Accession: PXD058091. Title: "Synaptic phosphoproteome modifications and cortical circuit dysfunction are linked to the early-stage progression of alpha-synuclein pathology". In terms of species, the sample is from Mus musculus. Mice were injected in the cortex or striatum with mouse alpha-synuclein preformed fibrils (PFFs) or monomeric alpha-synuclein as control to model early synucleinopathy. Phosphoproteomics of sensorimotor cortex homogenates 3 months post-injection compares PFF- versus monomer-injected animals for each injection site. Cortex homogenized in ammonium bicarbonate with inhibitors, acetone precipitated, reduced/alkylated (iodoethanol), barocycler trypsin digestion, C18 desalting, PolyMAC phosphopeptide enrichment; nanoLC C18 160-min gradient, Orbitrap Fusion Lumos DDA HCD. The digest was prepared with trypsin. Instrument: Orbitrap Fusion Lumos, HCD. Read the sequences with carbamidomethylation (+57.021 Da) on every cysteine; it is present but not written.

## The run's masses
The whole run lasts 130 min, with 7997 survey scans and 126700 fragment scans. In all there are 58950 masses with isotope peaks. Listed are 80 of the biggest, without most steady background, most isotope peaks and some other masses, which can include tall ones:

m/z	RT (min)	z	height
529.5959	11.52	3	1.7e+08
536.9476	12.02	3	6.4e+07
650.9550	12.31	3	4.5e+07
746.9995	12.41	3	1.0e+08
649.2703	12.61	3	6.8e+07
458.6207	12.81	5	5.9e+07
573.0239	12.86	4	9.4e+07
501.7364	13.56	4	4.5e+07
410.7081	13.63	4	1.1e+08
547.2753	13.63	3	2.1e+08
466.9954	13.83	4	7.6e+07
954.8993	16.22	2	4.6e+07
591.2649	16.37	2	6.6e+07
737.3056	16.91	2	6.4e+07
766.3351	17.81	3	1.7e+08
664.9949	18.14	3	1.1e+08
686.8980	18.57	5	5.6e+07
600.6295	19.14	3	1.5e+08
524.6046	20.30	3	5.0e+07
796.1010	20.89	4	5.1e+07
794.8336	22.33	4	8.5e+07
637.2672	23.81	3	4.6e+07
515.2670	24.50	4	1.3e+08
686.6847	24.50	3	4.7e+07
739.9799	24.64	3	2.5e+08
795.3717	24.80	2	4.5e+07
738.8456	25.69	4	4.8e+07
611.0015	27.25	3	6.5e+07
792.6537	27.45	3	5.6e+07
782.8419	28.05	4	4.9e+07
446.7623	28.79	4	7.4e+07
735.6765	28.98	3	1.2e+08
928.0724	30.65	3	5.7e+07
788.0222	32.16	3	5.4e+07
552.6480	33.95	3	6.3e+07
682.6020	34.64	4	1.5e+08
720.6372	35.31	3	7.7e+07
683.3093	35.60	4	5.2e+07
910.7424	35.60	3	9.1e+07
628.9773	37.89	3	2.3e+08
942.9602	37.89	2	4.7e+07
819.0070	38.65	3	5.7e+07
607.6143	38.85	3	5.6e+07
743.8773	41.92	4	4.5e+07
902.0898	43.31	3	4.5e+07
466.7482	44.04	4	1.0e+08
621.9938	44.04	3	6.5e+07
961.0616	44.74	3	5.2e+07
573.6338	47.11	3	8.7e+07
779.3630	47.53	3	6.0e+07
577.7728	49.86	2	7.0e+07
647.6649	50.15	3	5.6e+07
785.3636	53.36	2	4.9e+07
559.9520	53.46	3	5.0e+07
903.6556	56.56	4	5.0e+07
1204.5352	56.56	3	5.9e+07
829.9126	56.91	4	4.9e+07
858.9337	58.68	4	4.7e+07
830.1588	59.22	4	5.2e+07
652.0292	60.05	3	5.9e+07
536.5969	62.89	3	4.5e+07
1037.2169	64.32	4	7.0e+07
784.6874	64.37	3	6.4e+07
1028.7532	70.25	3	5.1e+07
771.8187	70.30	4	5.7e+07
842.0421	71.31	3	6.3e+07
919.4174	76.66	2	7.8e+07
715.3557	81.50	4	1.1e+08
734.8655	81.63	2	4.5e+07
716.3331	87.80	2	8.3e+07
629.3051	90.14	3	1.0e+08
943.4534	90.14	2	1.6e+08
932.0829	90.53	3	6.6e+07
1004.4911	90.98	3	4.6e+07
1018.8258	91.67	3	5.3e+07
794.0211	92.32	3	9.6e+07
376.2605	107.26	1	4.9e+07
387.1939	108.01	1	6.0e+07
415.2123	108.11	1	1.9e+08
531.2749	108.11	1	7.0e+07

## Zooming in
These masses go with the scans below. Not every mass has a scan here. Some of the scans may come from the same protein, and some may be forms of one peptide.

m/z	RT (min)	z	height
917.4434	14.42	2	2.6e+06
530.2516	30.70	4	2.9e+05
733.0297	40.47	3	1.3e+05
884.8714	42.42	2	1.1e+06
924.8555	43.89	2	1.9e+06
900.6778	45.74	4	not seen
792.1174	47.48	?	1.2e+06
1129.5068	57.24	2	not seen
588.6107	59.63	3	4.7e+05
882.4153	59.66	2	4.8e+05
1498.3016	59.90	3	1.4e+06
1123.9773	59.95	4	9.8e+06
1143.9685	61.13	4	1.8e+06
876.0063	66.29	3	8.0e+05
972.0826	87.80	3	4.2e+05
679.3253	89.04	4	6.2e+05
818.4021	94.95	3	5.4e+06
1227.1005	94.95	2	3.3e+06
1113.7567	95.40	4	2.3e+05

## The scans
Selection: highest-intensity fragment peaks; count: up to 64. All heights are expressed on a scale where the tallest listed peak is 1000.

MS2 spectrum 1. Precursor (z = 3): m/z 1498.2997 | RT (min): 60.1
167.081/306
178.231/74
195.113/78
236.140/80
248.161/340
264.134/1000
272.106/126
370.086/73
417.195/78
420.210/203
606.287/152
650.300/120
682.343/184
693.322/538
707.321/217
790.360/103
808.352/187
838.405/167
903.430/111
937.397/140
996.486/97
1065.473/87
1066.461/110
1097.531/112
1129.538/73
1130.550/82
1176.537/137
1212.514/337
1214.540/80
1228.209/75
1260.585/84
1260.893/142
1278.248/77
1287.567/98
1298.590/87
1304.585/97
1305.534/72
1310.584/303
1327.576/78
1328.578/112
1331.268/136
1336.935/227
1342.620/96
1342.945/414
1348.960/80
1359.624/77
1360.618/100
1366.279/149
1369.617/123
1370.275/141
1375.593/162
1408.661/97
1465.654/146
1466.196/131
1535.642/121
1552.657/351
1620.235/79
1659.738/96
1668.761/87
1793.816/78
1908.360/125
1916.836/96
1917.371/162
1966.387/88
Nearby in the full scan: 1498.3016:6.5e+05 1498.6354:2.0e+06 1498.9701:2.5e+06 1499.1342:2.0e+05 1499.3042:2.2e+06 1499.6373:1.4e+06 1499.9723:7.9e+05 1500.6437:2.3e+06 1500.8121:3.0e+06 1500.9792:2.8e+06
Sequences that fit: {"MAS[Phospho]PPPSGPPSAAHTPFHQS[Phospho]PVEEKSEPQDFQEDSWGDTK": 0.45, "MAS[Phospho]PPPSGPPSAAHT[Phospho]PFHQSPVEEKSEPQDFQEDSWGDTK": 0.25, "MAS[Phospho]PPPSGPPSAAHTPFHQSPVEEKS[Phospho]EPQDFQEDSWGDTK": 0.15, "anything else": 0.15}
Positional isomers that this scan does not fully resolve.
Protein: Microtubule-associated protein 1A (Map1a, Q9QYR6)
Annotated peaks for the leading candidate: y(2) (248.16) | b(3)-H3PO4 (272.11) | b(3) (370.09) | y(4) (420.21) | y(5) (606.29) | b(7)-H3PO4 (650.30) | y(6) (693.32) | b(8)-H3PO4 (707.32) | y(7) (808.35) | y(8) (937.40) | b(13)-H3PO4 (1130.55) | y(10) (1212.51) | precursor-H3PO4^3+ (1465.65) | y(13)-NH3 (1535.64) | y(13) (1552.66) | y(34)^2+ (1916.84)

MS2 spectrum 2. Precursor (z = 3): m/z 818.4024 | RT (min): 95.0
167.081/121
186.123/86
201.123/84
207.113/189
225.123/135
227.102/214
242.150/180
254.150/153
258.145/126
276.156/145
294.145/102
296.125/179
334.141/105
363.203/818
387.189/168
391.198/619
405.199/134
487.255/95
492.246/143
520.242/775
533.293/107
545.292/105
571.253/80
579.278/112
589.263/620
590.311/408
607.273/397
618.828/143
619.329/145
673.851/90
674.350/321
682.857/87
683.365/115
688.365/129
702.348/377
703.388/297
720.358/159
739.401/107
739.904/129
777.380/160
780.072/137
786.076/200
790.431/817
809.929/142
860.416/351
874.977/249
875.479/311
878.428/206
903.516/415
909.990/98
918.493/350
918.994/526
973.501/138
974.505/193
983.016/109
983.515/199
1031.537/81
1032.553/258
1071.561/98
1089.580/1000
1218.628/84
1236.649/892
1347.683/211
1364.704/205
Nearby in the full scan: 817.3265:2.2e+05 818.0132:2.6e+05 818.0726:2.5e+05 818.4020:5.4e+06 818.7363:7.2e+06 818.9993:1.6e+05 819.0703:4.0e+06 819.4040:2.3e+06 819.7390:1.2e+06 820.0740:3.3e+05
Sequences that fit: {"[Gln->pyro-Glu]-QLS[Phospho]PESLGTLQFGELSLGKEEK": 0.99}
Protein: Microtubule-associated protein 1A (Map1a, Q9QYR6)
Annotated peaks: internal-GK (186.12) | internal-SL (201.12) | b(2)-H2O (207.11) | b(2) (225.12) | internal-PE (227.10) | internal-LQ (242.15) | y(2)-H2O (258.15) | y(2) (276.16) | b(3)-H3PO4 (294.15) | internal-FGE (334.14) | y(3)-H2O (387.19) | b(4)-H3PO4 (391.20) | y(3) (405.20) | b(5)-H3PO4 (520.24) | y(4) (533.29) | y(10)^2+ (545.29) | y(5) (590.31) | b(6)-H3PO4 (607.27) | y(11)^2+ (618.83) | y(11)^2+ M+1 (619.33) | y(12)-H2O^2+ (673.85) | y(12)-NH3^2+ (674.35) | y(12)^2+ (682.86) | y(12)^2+ M+1 (683.37) | b(7)-H3PO4 (720.36) | y(13)^2+ (739.40) | y(13)^2+ M+1 (739.90) | b(8)-H3PO4 (777.38) | y(7) (790.43) | y(15)-NH3^2+ (809.93) | y(16)^2+ (874.98) | y(16)^2+ M+1 (875.48) | b(9)-H3PO4 (878.43) | y(8) (903.52) | y(17)^2+ (918.49) | y(17)^2+ M+1 (918.99) | y(18)-NH3^2+ (974.51) | y(18)^2+ (983.02) | y(18)^2+ M+1 (983.52) | y(19)^2+ (1031.54) | y(9) (1032.55) | y(10)-H2O (1071.56) | y(10) (1089.58) | y(11)-H2O (1218.63) | y(11) (1236.65) | y(12)-NH3 (1347.68) | y(12) (1364.70)

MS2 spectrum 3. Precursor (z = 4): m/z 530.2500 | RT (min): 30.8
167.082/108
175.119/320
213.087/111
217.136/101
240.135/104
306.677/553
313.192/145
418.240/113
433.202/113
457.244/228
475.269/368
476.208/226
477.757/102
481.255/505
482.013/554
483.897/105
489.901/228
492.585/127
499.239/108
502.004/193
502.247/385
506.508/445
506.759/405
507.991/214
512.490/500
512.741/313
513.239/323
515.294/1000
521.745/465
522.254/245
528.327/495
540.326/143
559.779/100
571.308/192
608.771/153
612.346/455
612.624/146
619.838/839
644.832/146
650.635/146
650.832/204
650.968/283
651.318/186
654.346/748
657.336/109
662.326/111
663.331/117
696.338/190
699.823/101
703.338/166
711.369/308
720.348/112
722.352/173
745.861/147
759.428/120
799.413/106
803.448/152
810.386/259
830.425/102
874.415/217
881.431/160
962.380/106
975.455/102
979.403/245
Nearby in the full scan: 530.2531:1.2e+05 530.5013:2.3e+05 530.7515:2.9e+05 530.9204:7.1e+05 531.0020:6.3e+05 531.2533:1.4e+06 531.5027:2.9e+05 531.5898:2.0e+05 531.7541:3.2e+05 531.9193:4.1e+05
Sequences that fit: {"APDSGAEVEREKETWEER": 0.90}
Protein: Microtubule-associated protein 1A (Map1a, Q9QYR6)
Annotated peaks: y(1) (175.12) | y(3) (433.20) | y(17)^4+ (512.49) | y(17)^4+ M+1 (512.74) | y(16)^3+ (650.64) | y(16)^3+ M+1 (650.97) | y(10)^2+ (696.34) | b(13)^2+ (699.82) | y(11)^2+ (745.86) | y(12)^2+ (810.39) | y(14)^2+ (874.42) | y(16)^2+ (975.46)

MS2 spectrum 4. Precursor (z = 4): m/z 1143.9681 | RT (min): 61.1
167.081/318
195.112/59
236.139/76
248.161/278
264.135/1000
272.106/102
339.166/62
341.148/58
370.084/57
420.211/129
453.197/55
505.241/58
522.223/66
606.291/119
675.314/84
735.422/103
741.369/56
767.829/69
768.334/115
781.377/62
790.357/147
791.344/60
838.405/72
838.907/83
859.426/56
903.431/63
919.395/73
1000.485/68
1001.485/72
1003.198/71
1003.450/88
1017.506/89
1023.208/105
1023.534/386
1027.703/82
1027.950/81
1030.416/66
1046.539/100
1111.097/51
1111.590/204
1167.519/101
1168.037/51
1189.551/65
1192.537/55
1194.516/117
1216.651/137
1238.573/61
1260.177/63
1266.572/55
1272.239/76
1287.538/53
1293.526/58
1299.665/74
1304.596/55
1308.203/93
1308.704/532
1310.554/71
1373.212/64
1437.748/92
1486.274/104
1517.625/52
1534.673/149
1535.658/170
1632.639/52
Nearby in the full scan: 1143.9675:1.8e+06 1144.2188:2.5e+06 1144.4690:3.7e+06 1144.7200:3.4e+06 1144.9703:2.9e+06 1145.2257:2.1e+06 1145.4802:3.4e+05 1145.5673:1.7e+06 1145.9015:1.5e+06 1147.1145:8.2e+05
Sequences that fit: {"MAS[Phospho]PPPSGPPSAAHTPFHQS[Phospho]PVEEKSEPQDFQEDS[Phospho]WGDTK": 0.30, "MAS[Phospho]PPPSGPPSAAHT[Phospho]PFHQSPVEEKSEPQDFQEDS[Phospho]WGDTK": 0.15, "MAS[Phospho]PPPS[Phospho]GPPSAAHTPFHQSPVEEKSEPQDFQEDS[Phospho]WGDTK": 0.05, "MAS[Phospho]PPPSGPPS[Phospho]AAHTPFHQSPVEEKSEPQDFQEDS[Phospho]WGDTK": 0.05, "anything else": 0.45}
Positional isomers that this scan does not fully resolve.
Protein: Microtubule-associated protein 1A (Map1a, Q9QYR6), if the peptide is right
Annotated peaks for the leading candidate: y(2) (248.16) | b(3)-H3PO4 (272.11) | b(3) (370.08) | y(4) (420.21) | y(5) (606.29) | y(6)-H3PO4 (675.31) | y(13)-H3PO4^2+ (767.83) | y(13)-H3PO4^2+ M+1 (768.33) | y(10)-H3PO4 (1194.52) | y(13) (1632.64)

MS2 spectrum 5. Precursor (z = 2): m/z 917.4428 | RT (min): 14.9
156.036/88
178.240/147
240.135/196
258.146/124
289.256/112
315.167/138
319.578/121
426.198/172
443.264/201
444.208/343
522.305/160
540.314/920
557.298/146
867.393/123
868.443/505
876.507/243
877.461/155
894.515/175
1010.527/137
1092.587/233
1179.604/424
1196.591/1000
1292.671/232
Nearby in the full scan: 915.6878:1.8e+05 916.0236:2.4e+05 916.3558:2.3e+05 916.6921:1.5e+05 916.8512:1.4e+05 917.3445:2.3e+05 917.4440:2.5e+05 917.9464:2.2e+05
Sequences that fit: {"GEKELSSEPRT[Phospho]PPAQK": 0.80, "GEKELSS[Phospho]EPRTPPAQK": 0.10}
Positional isomers that this scan does not fully resolve.
Protein: Microtubule-associated protein 1A (Map1a, Q9QYR6)
Annotated peaks for the leading candidate: y(2)-NH3 (258.15) | b(3) (315.17) | b(4)-H2O (426.20) | y(4) (443.26) | b(4) (444.21) | y(5) (540.31) | b(5) (557.30) | precursor-H3PO4^2+ (868.44) | y(8)-H3PO4 (876.51) | y(10)-H3PO4 (1092.59) | y(11)-H3PO4 (1179.60) | b(11)-H3PO4 (1196.59)

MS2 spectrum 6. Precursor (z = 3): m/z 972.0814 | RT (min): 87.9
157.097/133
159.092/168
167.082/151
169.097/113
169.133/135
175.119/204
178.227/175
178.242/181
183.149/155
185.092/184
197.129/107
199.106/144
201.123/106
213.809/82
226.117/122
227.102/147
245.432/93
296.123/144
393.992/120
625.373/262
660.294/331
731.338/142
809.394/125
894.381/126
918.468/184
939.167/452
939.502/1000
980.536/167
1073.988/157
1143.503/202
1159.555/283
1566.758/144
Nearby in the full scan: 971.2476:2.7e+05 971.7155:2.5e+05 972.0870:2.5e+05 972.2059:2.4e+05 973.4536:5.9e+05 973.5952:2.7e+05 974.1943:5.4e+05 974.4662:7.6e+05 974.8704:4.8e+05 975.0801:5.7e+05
Sequences that fit: {"SPESLSS[Phospho]PAMEDLAMEWGGKAPGSEDR": 0.25, "S[Phospho]PESLSSPAMEDLAMEWGGKAPGSEDR": 0.20, "SPESLS[Phospho]SPAMEDLAMEWGGKAPGSEDR": 0.05, "SPES[Phospho]LSSPAMEDLAMEWGGKAPGSEDR": 0.05, "anything else": 0.45}
Positional isomers that this scan does not fully resolve.
Protein: Microtubule-associated protein 1A (Map1a, Q9QYR6), if the peptide is right
Annotated peaks for the leading candidate: a(2) (157.10) | imm(W) (159.09) | b(2)-H2O (167.08) | y(1) (175.12) | b(2) (185.09) | internal-APG (226.12) | b(3)-H2O (296.12) | y(6) (660.29) | y(7) (731.34) | y(20)^2+ (1073.99) | y(11) (1159.56)

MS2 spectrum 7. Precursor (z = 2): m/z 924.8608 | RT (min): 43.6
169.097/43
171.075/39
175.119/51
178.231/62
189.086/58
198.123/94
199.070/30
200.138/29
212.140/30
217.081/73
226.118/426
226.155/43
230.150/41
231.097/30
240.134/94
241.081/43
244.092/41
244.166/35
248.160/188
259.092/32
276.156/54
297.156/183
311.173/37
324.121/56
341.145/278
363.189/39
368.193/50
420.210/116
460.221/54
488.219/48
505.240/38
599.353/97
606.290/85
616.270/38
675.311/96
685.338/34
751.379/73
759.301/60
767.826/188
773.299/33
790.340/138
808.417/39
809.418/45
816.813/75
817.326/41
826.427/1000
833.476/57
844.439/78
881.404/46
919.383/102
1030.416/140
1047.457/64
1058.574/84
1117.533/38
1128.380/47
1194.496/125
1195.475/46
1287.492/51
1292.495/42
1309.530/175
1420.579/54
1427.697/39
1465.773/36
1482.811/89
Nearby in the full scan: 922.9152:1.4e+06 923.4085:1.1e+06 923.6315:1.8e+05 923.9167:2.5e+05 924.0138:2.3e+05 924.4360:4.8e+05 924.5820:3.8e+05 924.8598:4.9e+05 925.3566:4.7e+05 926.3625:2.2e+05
Sequences that fit: {"SEPQDFQEDS[Phospho]WGDTK": 0.90}
Protein: Microtubule-associated protein 1A (Map1a, Q9QYR6)
Annotated peaks: a(2) (189.09) | b(2)-H2O (199.07) | b(2) (217.08) | y(2)-H2O (230.15) | y(2) (248.16) | internal-PQD (341.15) | y(3) (363.19) | y(4) (420.21) | internal-PQDF (488.22) | y(5) (606.29) | internal-PQDFQ (616.27) | y(6)-H3PO4 (675.31) | y(13)-H3PO4^2+ (767.83) | y(6) (773.30) | y(7)-H3PO4 (790.34) | y(13)^2+ (816.81) | y(8)-H3PO4 (919.38) | y(9)-H3PO4 (1047.46) | y(9)-NH3 (1128.38) | y(10)-H3PO4 (1194.50) | y(10) (1292.50) | y(11)-H3PO4 (1309.53)

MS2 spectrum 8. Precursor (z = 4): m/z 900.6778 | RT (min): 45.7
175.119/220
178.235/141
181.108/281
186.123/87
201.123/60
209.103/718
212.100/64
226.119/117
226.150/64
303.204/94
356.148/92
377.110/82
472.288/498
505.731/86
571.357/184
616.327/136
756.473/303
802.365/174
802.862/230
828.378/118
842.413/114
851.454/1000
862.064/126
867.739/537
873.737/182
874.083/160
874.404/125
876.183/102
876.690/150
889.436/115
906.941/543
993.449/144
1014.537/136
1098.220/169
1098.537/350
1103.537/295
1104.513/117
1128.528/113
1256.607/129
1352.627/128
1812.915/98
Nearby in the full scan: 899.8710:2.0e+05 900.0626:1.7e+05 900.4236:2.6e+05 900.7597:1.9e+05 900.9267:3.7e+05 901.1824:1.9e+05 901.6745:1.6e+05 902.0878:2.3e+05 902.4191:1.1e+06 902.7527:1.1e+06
Sequences that fit: {"HAPGVS[Phospho]KEDAEEQTVKPGPEEAMSEEGKVPLSR as its M+1 isotope": 0.50, "HAPGVSKEDAEEQT[Phospho]VKPGPEEAMSEEGKVPLSR as its M+1 isotope": 0.10, "anything else": 0.40}
Positional isomers that this scan does not fully resolve.
Protein: Microtubule-associated protein 1A (Map1a, Q9QYR6), if the peptide is right
Annotated peaks for the leading candidate: y(1) (175.12) | a(2) (181.11) | b(2) (209.10) | internal-APG (226.12) | internal-PEE (356.15) | y(4) (472.29) | y(5) (571.36) | y(7) (756.47) | y(17)^2+ (906.94)

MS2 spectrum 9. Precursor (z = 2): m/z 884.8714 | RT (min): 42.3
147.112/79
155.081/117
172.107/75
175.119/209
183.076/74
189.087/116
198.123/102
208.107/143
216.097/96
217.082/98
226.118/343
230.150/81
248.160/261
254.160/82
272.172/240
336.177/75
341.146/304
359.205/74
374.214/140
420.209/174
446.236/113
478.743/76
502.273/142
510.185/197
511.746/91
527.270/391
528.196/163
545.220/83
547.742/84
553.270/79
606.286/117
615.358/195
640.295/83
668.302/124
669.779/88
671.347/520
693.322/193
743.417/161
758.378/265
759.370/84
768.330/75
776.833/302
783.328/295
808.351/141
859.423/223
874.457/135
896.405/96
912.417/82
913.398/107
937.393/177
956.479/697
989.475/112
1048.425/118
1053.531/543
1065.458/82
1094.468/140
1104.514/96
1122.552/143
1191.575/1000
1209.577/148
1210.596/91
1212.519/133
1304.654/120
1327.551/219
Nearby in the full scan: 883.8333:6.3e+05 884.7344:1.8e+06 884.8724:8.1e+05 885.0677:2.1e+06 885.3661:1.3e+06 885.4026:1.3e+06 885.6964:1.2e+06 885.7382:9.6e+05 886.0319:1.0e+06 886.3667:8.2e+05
Relative to scan 7, this peptide measures about 79.98 Da lighter. The peaks in common include scan 7's b(2), y(2), y(4) and y(5). Shifted by that mass, divided by the ion's charge: that scan's y(6) to 693.32, y(10) to 1212.52, y(13)^2+ to 776.83.
Sequences that fit: {"SEPQDFQEDSWGDTK": 0.99}
Protein: Microtubule-associated protein 1A (Map1a, Q9QYR6)
Annotated peaks: y(1) (147.11) | a(2) (189.09) | b(2) (217.08) | y(2)-H2O (230.15) | y(2) (248.16) | internal-PQD (341.15) | y(4) (420.21) | y(5) (606.29) | y(6) (693.32) | y(13)-NH3^2+ (768.33) | y(13)^2+ (776.83) | y(7) (808.35) | y(8) (937.39) | y(9)-NH3 (1048.43) | y(9) (1065.46) | y(10) (1212.52) | y(11) (1327.55)

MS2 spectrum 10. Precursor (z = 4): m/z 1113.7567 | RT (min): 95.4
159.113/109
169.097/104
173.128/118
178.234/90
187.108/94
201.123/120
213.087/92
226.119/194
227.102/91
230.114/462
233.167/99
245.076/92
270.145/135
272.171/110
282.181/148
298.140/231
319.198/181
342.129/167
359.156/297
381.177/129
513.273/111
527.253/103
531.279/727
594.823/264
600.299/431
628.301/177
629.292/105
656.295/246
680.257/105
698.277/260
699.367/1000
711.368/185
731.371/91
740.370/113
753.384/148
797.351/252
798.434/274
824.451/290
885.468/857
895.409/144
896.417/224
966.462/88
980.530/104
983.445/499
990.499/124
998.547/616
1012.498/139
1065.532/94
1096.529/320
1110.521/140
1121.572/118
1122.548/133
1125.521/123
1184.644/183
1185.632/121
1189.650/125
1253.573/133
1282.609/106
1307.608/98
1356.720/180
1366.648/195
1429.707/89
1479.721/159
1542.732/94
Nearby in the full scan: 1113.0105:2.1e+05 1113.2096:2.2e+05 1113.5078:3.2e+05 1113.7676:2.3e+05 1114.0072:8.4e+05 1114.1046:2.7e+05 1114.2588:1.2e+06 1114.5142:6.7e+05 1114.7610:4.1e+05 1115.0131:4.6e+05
Sequences that fit: {"TQEPAEPQKDELLGFTDQSFS[Phospho]PEDAESLSVLSVVS[Phospho]PDTAK": 0.55, "TQEPAEPQKDELLGFTDQS[Phospho]FSPEDAESLSVLSVVS[Phospho]PDTAK": 0.15, "TQEPAEPQKDELLGFT[Phospho]DQSFSPEDAESLSVLSVVS[Phospho]PDTAK": 0.10, "TQEPAEPQKDELLGFTDQSFSPEDAES[Phospho]LSVLSVVS[Phospho]PDTAK": 0.10}
Positional isomers that this scan does not fully resolve.
Protein: Microtubule-associated protein 1A (Map1a, Q9QYR6)
Annotated peaks for the leading candidate: internal-SV-CO (159.11) | internal-PA (169.10) | internal-SV (187.11) | y(2)-NH3 (201.12) | b(2)-NH3 (213.09) | internal-PQ (226.12) | internal-EP (227.10) | b(2) (230.11) | internal-DE (245.08) | internal-EPA (298.14) | y(3) (319.20) | b(3)-NH3 (342.13) | b(3) (359.16) | y(5)-H2O (513.27) | b(5) (527.25) | y(5) (531.28) | y(6)-H3PO4 (600.30) | b(6) (656.30) | y(6)-H2O (680.26) | y(6) (698.28) | y(7)-H3PO4 (699.37) | internal-PQKDEL (711.37) | b(13)-H2O^2+ (731.37) | b(13)^2+ (740.37) | y(7) (797.35) | y(8)-H3PO4 (798.43) | y(9)-H3PO4 (885.47) | y(8) (896.42) | y(9) (983.45) | y(10)-H3PO4 (998.55) | y(10) (1096.53) | y(12)-H3PO4 (1184.64) | b(11) (1253.57) | b(12) (1366.65) | b(13) (1479.72)

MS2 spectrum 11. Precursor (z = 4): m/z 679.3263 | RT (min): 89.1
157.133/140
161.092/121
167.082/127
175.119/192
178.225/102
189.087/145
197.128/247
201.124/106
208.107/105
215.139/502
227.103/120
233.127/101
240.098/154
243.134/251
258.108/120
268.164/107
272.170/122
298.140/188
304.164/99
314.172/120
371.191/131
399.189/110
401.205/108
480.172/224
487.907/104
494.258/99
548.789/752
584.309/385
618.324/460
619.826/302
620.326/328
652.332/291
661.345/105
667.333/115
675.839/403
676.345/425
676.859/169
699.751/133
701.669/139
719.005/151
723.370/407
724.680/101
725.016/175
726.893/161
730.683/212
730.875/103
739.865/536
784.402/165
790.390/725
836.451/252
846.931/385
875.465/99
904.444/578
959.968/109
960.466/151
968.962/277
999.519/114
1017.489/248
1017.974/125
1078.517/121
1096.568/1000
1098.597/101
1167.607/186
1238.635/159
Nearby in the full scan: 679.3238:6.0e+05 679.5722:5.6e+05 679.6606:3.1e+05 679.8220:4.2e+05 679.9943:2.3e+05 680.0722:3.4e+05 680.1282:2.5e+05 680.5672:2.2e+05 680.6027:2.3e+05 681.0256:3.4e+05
Sequences that fit: {"ELALSS[Phospho]PEDLTQDFEELKREER": 0.65, "ELALS[Phospho]SPEDLTQDFEELKREER": 0.25}
Positional isomers that this scan does not fully resolve.
Protein: Microtubule-associated protein 1A (Map1a, Q9QYR6)
Annotated peaks for the leading candidate: y(1) (175.12) | a(2) (215.14) | b(2) (243.13) | y(2) (304.16) | b(3) (314.17) | y(9)^2+ (618.32) | y(10)^2+ (675.84) | y(10)^2+ M+1 (676.35) | y(11)^2+ (739.87) | y(12)^2+ (790.39) | y(13)^2+ (846.93) | y(14)^2+ (904.44) | y(15)-H2O^2+ (959.97) | y(15)-H2O^2+ M+1 (960.47) | y(15)^2+ (968.96) | y(16)^2+ (1017.49)

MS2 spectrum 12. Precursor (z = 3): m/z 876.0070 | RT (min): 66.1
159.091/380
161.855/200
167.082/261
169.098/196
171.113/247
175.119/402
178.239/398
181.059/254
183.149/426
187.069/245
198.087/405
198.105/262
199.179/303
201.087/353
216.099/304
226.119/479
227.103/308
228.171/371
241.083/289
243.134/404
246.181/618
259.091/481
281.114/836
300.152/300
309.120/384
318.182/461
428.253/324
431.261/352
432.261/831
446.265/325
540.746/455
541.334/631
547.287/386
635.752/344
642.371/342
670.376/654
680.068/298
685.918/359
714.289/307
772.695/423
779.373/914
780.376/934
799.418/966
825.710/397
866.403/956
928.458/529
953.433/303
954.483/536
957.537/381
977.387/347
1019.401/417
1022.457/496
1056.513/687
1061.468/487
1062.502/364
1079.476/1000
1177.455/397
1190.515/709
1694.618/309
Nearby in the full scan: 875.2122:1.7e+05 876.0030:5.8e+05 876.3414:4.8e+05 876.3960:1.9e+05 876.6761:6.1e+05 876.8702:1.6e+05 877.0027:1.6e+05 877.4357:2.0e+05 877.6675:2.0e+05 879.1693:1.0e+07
Sequences that fit: {"KVAELEEEQS[Phospho]QGS[Phospho]SSYS[Phospho]DWVK": 0.90}
Protein: Microtubule-associated protein 1A (Map1a, Q9QYR6)
Annotated peaks: imm(W) (159.09) | b(2) (228.17) | y(2) (246.18) | b(4) (428.25) | y(3) (432.26) | b(5) (541.33) | y(4) (547.29) | b(6) (670.38) | y(5) (714.29) | y(6)-H3PO4 (779.37) | b(7) (799.42) | y(7)-H3PO4 (866.40) | b(8) (928.46) | y(8)-H3PO4 (953.43) | b(9) (1056.51) | y(10)-H3PO4 (1177.46)

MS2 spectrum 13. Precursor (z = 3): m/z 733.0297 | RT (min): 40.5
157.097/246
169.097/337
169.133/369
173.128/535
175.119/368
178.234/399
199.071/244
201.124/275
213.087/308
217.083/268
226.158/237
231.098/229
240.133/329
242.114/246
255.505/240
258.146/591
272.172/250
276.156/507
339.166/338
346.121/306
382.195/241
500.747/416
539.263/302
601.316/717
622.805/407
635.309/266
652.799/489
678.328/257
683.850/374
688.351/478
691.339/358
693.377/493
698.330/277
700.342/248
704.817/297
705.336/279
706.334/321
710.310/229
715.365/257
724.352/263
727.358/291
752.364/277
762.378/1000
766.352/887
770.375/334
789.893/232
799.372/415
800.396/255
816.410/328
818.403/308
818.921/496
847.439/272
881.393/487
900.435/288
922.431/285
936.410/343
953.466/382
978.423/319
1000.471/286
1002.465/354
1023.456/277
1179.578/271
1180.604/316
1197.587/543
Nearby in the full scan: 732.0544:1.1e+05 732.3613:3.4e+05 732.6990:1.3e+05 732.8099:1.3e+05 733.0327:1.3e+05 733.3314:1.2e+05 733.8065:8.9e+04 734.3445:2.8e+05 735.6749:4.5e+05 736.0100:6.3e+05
Sequences that fit: {"PPSGPPSAAHTPFHQSPVEEK": 0.90}
Protein: Microtubule-associated protein 1A (Map1a, Q9QYR6)
Annotated peaks: internal-PSG (242.11) | y(2)-H2O (258.15) | y(2) (276.16) | b(4) (339.17) | b(11)^2+ (500.75) | y(5) (601.32) | b(13)^2+ (622.81) | y(6) (688.35) | b(8) (691.34) | precursor-NH3^3+ (727.36) | b(9) (762.38) | y(7) (816.41) | y(8) (953.47) | y(10)-H2O (1179.58) | y(10) (1197.59)

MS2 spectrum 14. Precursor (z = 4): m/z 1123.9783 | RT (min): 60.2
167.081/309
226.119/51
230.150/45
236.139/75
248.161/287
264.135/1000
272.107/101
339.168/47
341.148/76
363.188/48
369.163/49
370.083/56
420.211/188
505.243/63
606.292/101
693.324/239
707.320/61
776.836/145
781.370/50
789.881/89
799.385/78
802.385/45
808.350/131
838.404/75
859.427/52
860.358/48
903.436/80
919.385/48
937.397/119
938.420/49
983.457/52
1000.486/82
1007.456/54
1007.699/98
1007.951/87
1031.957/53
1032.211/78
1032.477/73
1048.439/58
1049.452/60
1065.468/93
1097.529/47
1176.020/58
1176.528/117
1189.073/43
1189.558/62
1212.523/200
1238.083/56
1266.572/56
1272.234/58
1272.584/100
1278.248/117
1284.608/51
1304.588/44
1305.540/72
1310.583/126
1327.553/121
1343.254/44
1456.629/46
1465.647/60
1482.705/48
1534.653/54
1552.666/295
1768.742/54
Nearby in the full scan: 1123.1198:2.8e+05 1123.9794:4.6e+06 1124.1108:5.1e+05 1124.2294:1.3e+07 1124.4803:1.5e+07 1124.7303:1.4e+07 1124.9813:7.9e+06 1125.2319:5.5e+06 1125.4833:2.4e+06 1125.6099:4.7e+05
Sequences that fit: {"MAS[Phospho]PPPSGPPSAAHTPFHQS[Phospho]PVEEKSEPQDFQEDSWGDTK": 0.50, "MAS[Phospho]PPPSGPPSAAHT[Phospho]PFHQSPVEEKSEPQDFQEDSWGDTK": 0.25, "MAS[Phospho]PPPSGPPS[Phospho]AAHTPFHQSPVEEKSEPQDFQEDSWGDTK": 0.10, "anything else": 0.15}
Positional isomers that this scan does not fully resolve.
Protein: Microtubule-associated protein 1A (Map1a, Q9QYR6)
Annotated peaks for the leading candidate: internal-PQ (226.12) | y(2)-H2O (230.15) | y(2) (248.16) | b(3)-H3PO4 (272.11) | internal-PPSG (339.17) | internal-PQD (341.15) | y(3) (363.19) | b(4)-H3PO4 (369.16) | b(3) (370.08) | y(4) (420.21) | y(5) (606.29) | y(6) (693.32) | b(8)-H3PO4 (707.32) | y(13)^2+ (776.84) | y(7) (808.35) | y(8)-H2O (919.39) | y(8) (937.40) | y(9)-NH3 (1048.44) | y(9)-NH3 M+1 (1049.45) | y(9) (1065.47) | y(20)^2+ (1176.02) | y(20)^2+ M+1 (1176.53) | y(10) (1212.52) | y(35)^3+ (1310.58) | y(11) (1327.55) | y(24)-H2O^2+ (1456.63) | y(13)-H2O (1534.65) | y(13) (1552.67) | y(15) (1768.74)

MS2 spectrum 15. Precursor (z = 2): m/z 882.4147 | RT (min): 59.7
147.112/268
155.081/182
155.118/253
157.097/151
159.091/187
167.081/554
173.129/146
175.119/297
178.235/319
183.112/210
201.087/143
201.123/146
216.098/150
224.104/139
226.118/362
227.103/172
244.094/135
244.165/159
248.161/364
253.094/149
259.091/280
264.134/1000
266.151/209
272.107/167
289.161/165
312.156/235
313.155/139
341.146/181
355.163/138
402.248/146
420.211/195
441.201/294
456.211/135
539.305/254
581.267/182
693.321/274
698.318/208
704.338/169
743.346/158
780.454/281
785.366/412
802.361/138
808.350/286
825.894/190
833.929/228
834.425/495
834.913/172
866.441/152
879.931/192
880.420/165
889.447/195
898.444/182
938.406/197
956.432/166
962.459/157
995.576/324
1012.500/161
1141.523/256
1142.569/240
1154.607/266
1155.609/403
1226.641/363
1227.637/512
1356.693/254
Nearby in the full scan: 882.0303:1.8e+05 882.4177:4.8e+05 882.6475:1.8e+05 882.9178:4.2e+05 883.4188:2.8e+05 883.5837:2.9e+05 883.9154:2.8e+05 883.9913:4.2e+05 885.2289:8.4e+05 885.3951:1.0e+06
Sequences that fit: {"S[Phospho]IEEACLTLQHLNR": 0.90}
Protein: Microtubule-associated protein 1A (Map1a, Q9QYR6)
Annotated peaks: y(1) (175.12) | b(2)-H3PO4 (183.11) | a(2) (253.09) | y(2) (289.16) | b(3)-H3PO4 (312.16) | y(3) (402.25) | b(4)-H3PO4 (441.20) | y(4) (539.31) | y(6) (780.45) | y(9) (1154.61)

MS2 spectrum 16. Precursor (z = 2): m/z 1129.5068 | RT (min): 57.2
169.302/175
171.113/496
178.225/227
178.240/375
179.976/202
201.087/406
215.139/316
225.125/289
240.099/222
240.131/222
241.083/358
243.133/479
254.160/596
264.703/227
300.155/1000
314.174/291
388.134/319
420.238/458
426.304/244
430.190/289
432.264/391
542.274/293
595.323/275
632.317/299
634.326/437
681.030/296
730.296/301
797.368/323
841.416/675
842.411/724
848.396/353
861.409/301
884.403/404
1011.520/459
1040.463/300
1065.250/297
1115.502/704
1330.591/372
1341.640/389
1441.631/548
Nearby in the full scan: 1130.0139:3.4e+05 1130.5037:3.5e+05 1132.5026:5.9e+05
Sequences that fit: {"VAELEEEQSQGSSSYSDWVK": 0.90}
Protein: Microtubule-associated protein 1A (Map1a, Q9QYR6)
Annotated peaks: b(2) (171.11) | b(3) (300.16) | internal-AEL (314.17) | internal-EEE (388.13) | y(3) (432.26) | b(5) (542.27) | y(5) (634.33) | y(6) (797.37) | y(7) (884.40) | y(9)-H2O (1040.46) | y(10) (1115.50) | y(12) (1330.59) | y(13)-NH3 (1441.63)

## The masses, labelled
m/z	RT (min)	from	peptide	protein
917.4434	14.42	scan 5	GEKELSSEPRT[Phospho]PPAQK (site uncertain)	Map1a
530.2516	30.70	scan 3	APDSGAEVEREKETWEER	Map1a
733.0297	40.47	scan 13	PPSGPPSAAHTPFHQSPVEEK	Map1a
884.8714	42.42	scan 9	SEPQDFQEDSWGDTK	Map1a
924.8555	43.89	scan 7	SEPQDFQEDS[Phospho]WGDTK	Map1a
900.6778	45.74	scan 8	HAPGVS[Phospho]KEDAEEQTVKPGPEEAMSEEGKVPLSR as its M+1 isotope (only a guess)	Map1a, if the peptide is right
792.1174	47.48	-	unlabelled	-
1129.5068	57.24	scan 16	VAELEEEQSQGSSSYSDWVK	Map1a
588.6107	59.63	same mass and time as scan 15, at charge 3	S[Phospho]IEEACLTLQHLNR	Map1a
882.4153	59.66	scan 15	S[Phospho]IEEACLTLQHLNR	Map1a
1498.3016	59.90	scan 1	MAS[Phospho]PPPSGPPSAAHTPFHQS[Phospho]PVEEKSEPQDFQEDSWGDTK (site uncertain)	Map1a
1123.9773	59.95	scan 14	MAS[Phospho]PPPSGPPSAAHTPFHQS[Phospho]PVEEKSEPQDFQEDSWGDTK (site uncertain)	Map1a
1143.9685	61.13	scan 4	MAS[Phospho]PPPSGPPSAAHTPFHQS[Phospho]PVEEKSEPQDFQEDS[Phospho]WGDTK (only a guess)	Map1a, if the peptide is right
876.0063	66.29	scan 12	KVAELEEEQS[Phospho]QGS[Phospho]SSYS[Phospho]DWVK	Map1a
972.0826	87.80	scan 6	SPESLSS[Phospho]PAMEDLAMEWGGKAPGSEDR (only a guess)	Map1a, if the peptide is right
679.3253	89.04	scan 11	ELALSS[Phospho]PEDLTQDFEELKREER (site uncertain)	Map1a
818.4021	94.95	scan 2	[Gln->pyro-Glu]-QLS[Phospho]PESLGTLQFGELSLGKEEK	Map1a
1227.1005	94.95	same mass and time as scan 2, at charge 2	[Gln->pyro-Glu]-QLS[Phospho]PESLGTLQFGELSLGKEEK	Map1a
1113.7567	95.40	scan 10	TQEPAEPQKDELLGFTDQSFS[Phospho]PEDAESLSVLSVVS[Phospho]PDTAK (site uncertain)	Map1a

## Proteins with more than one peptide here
- Scans 1, 2, 3, 5, 7, 9, 10, 11, 12, 13, 14, 15 and 16: 11 peptides of Microtubule-associated protein 1A (Map1a, Q9QYR6). These scans cover residues 105-125, 155-168, 494-509, 522-543, 608-625, 989-1028, 1113-1152 and 1203-1224 of its 2776 residues. Scans 4, 6 and 8 may belong here too.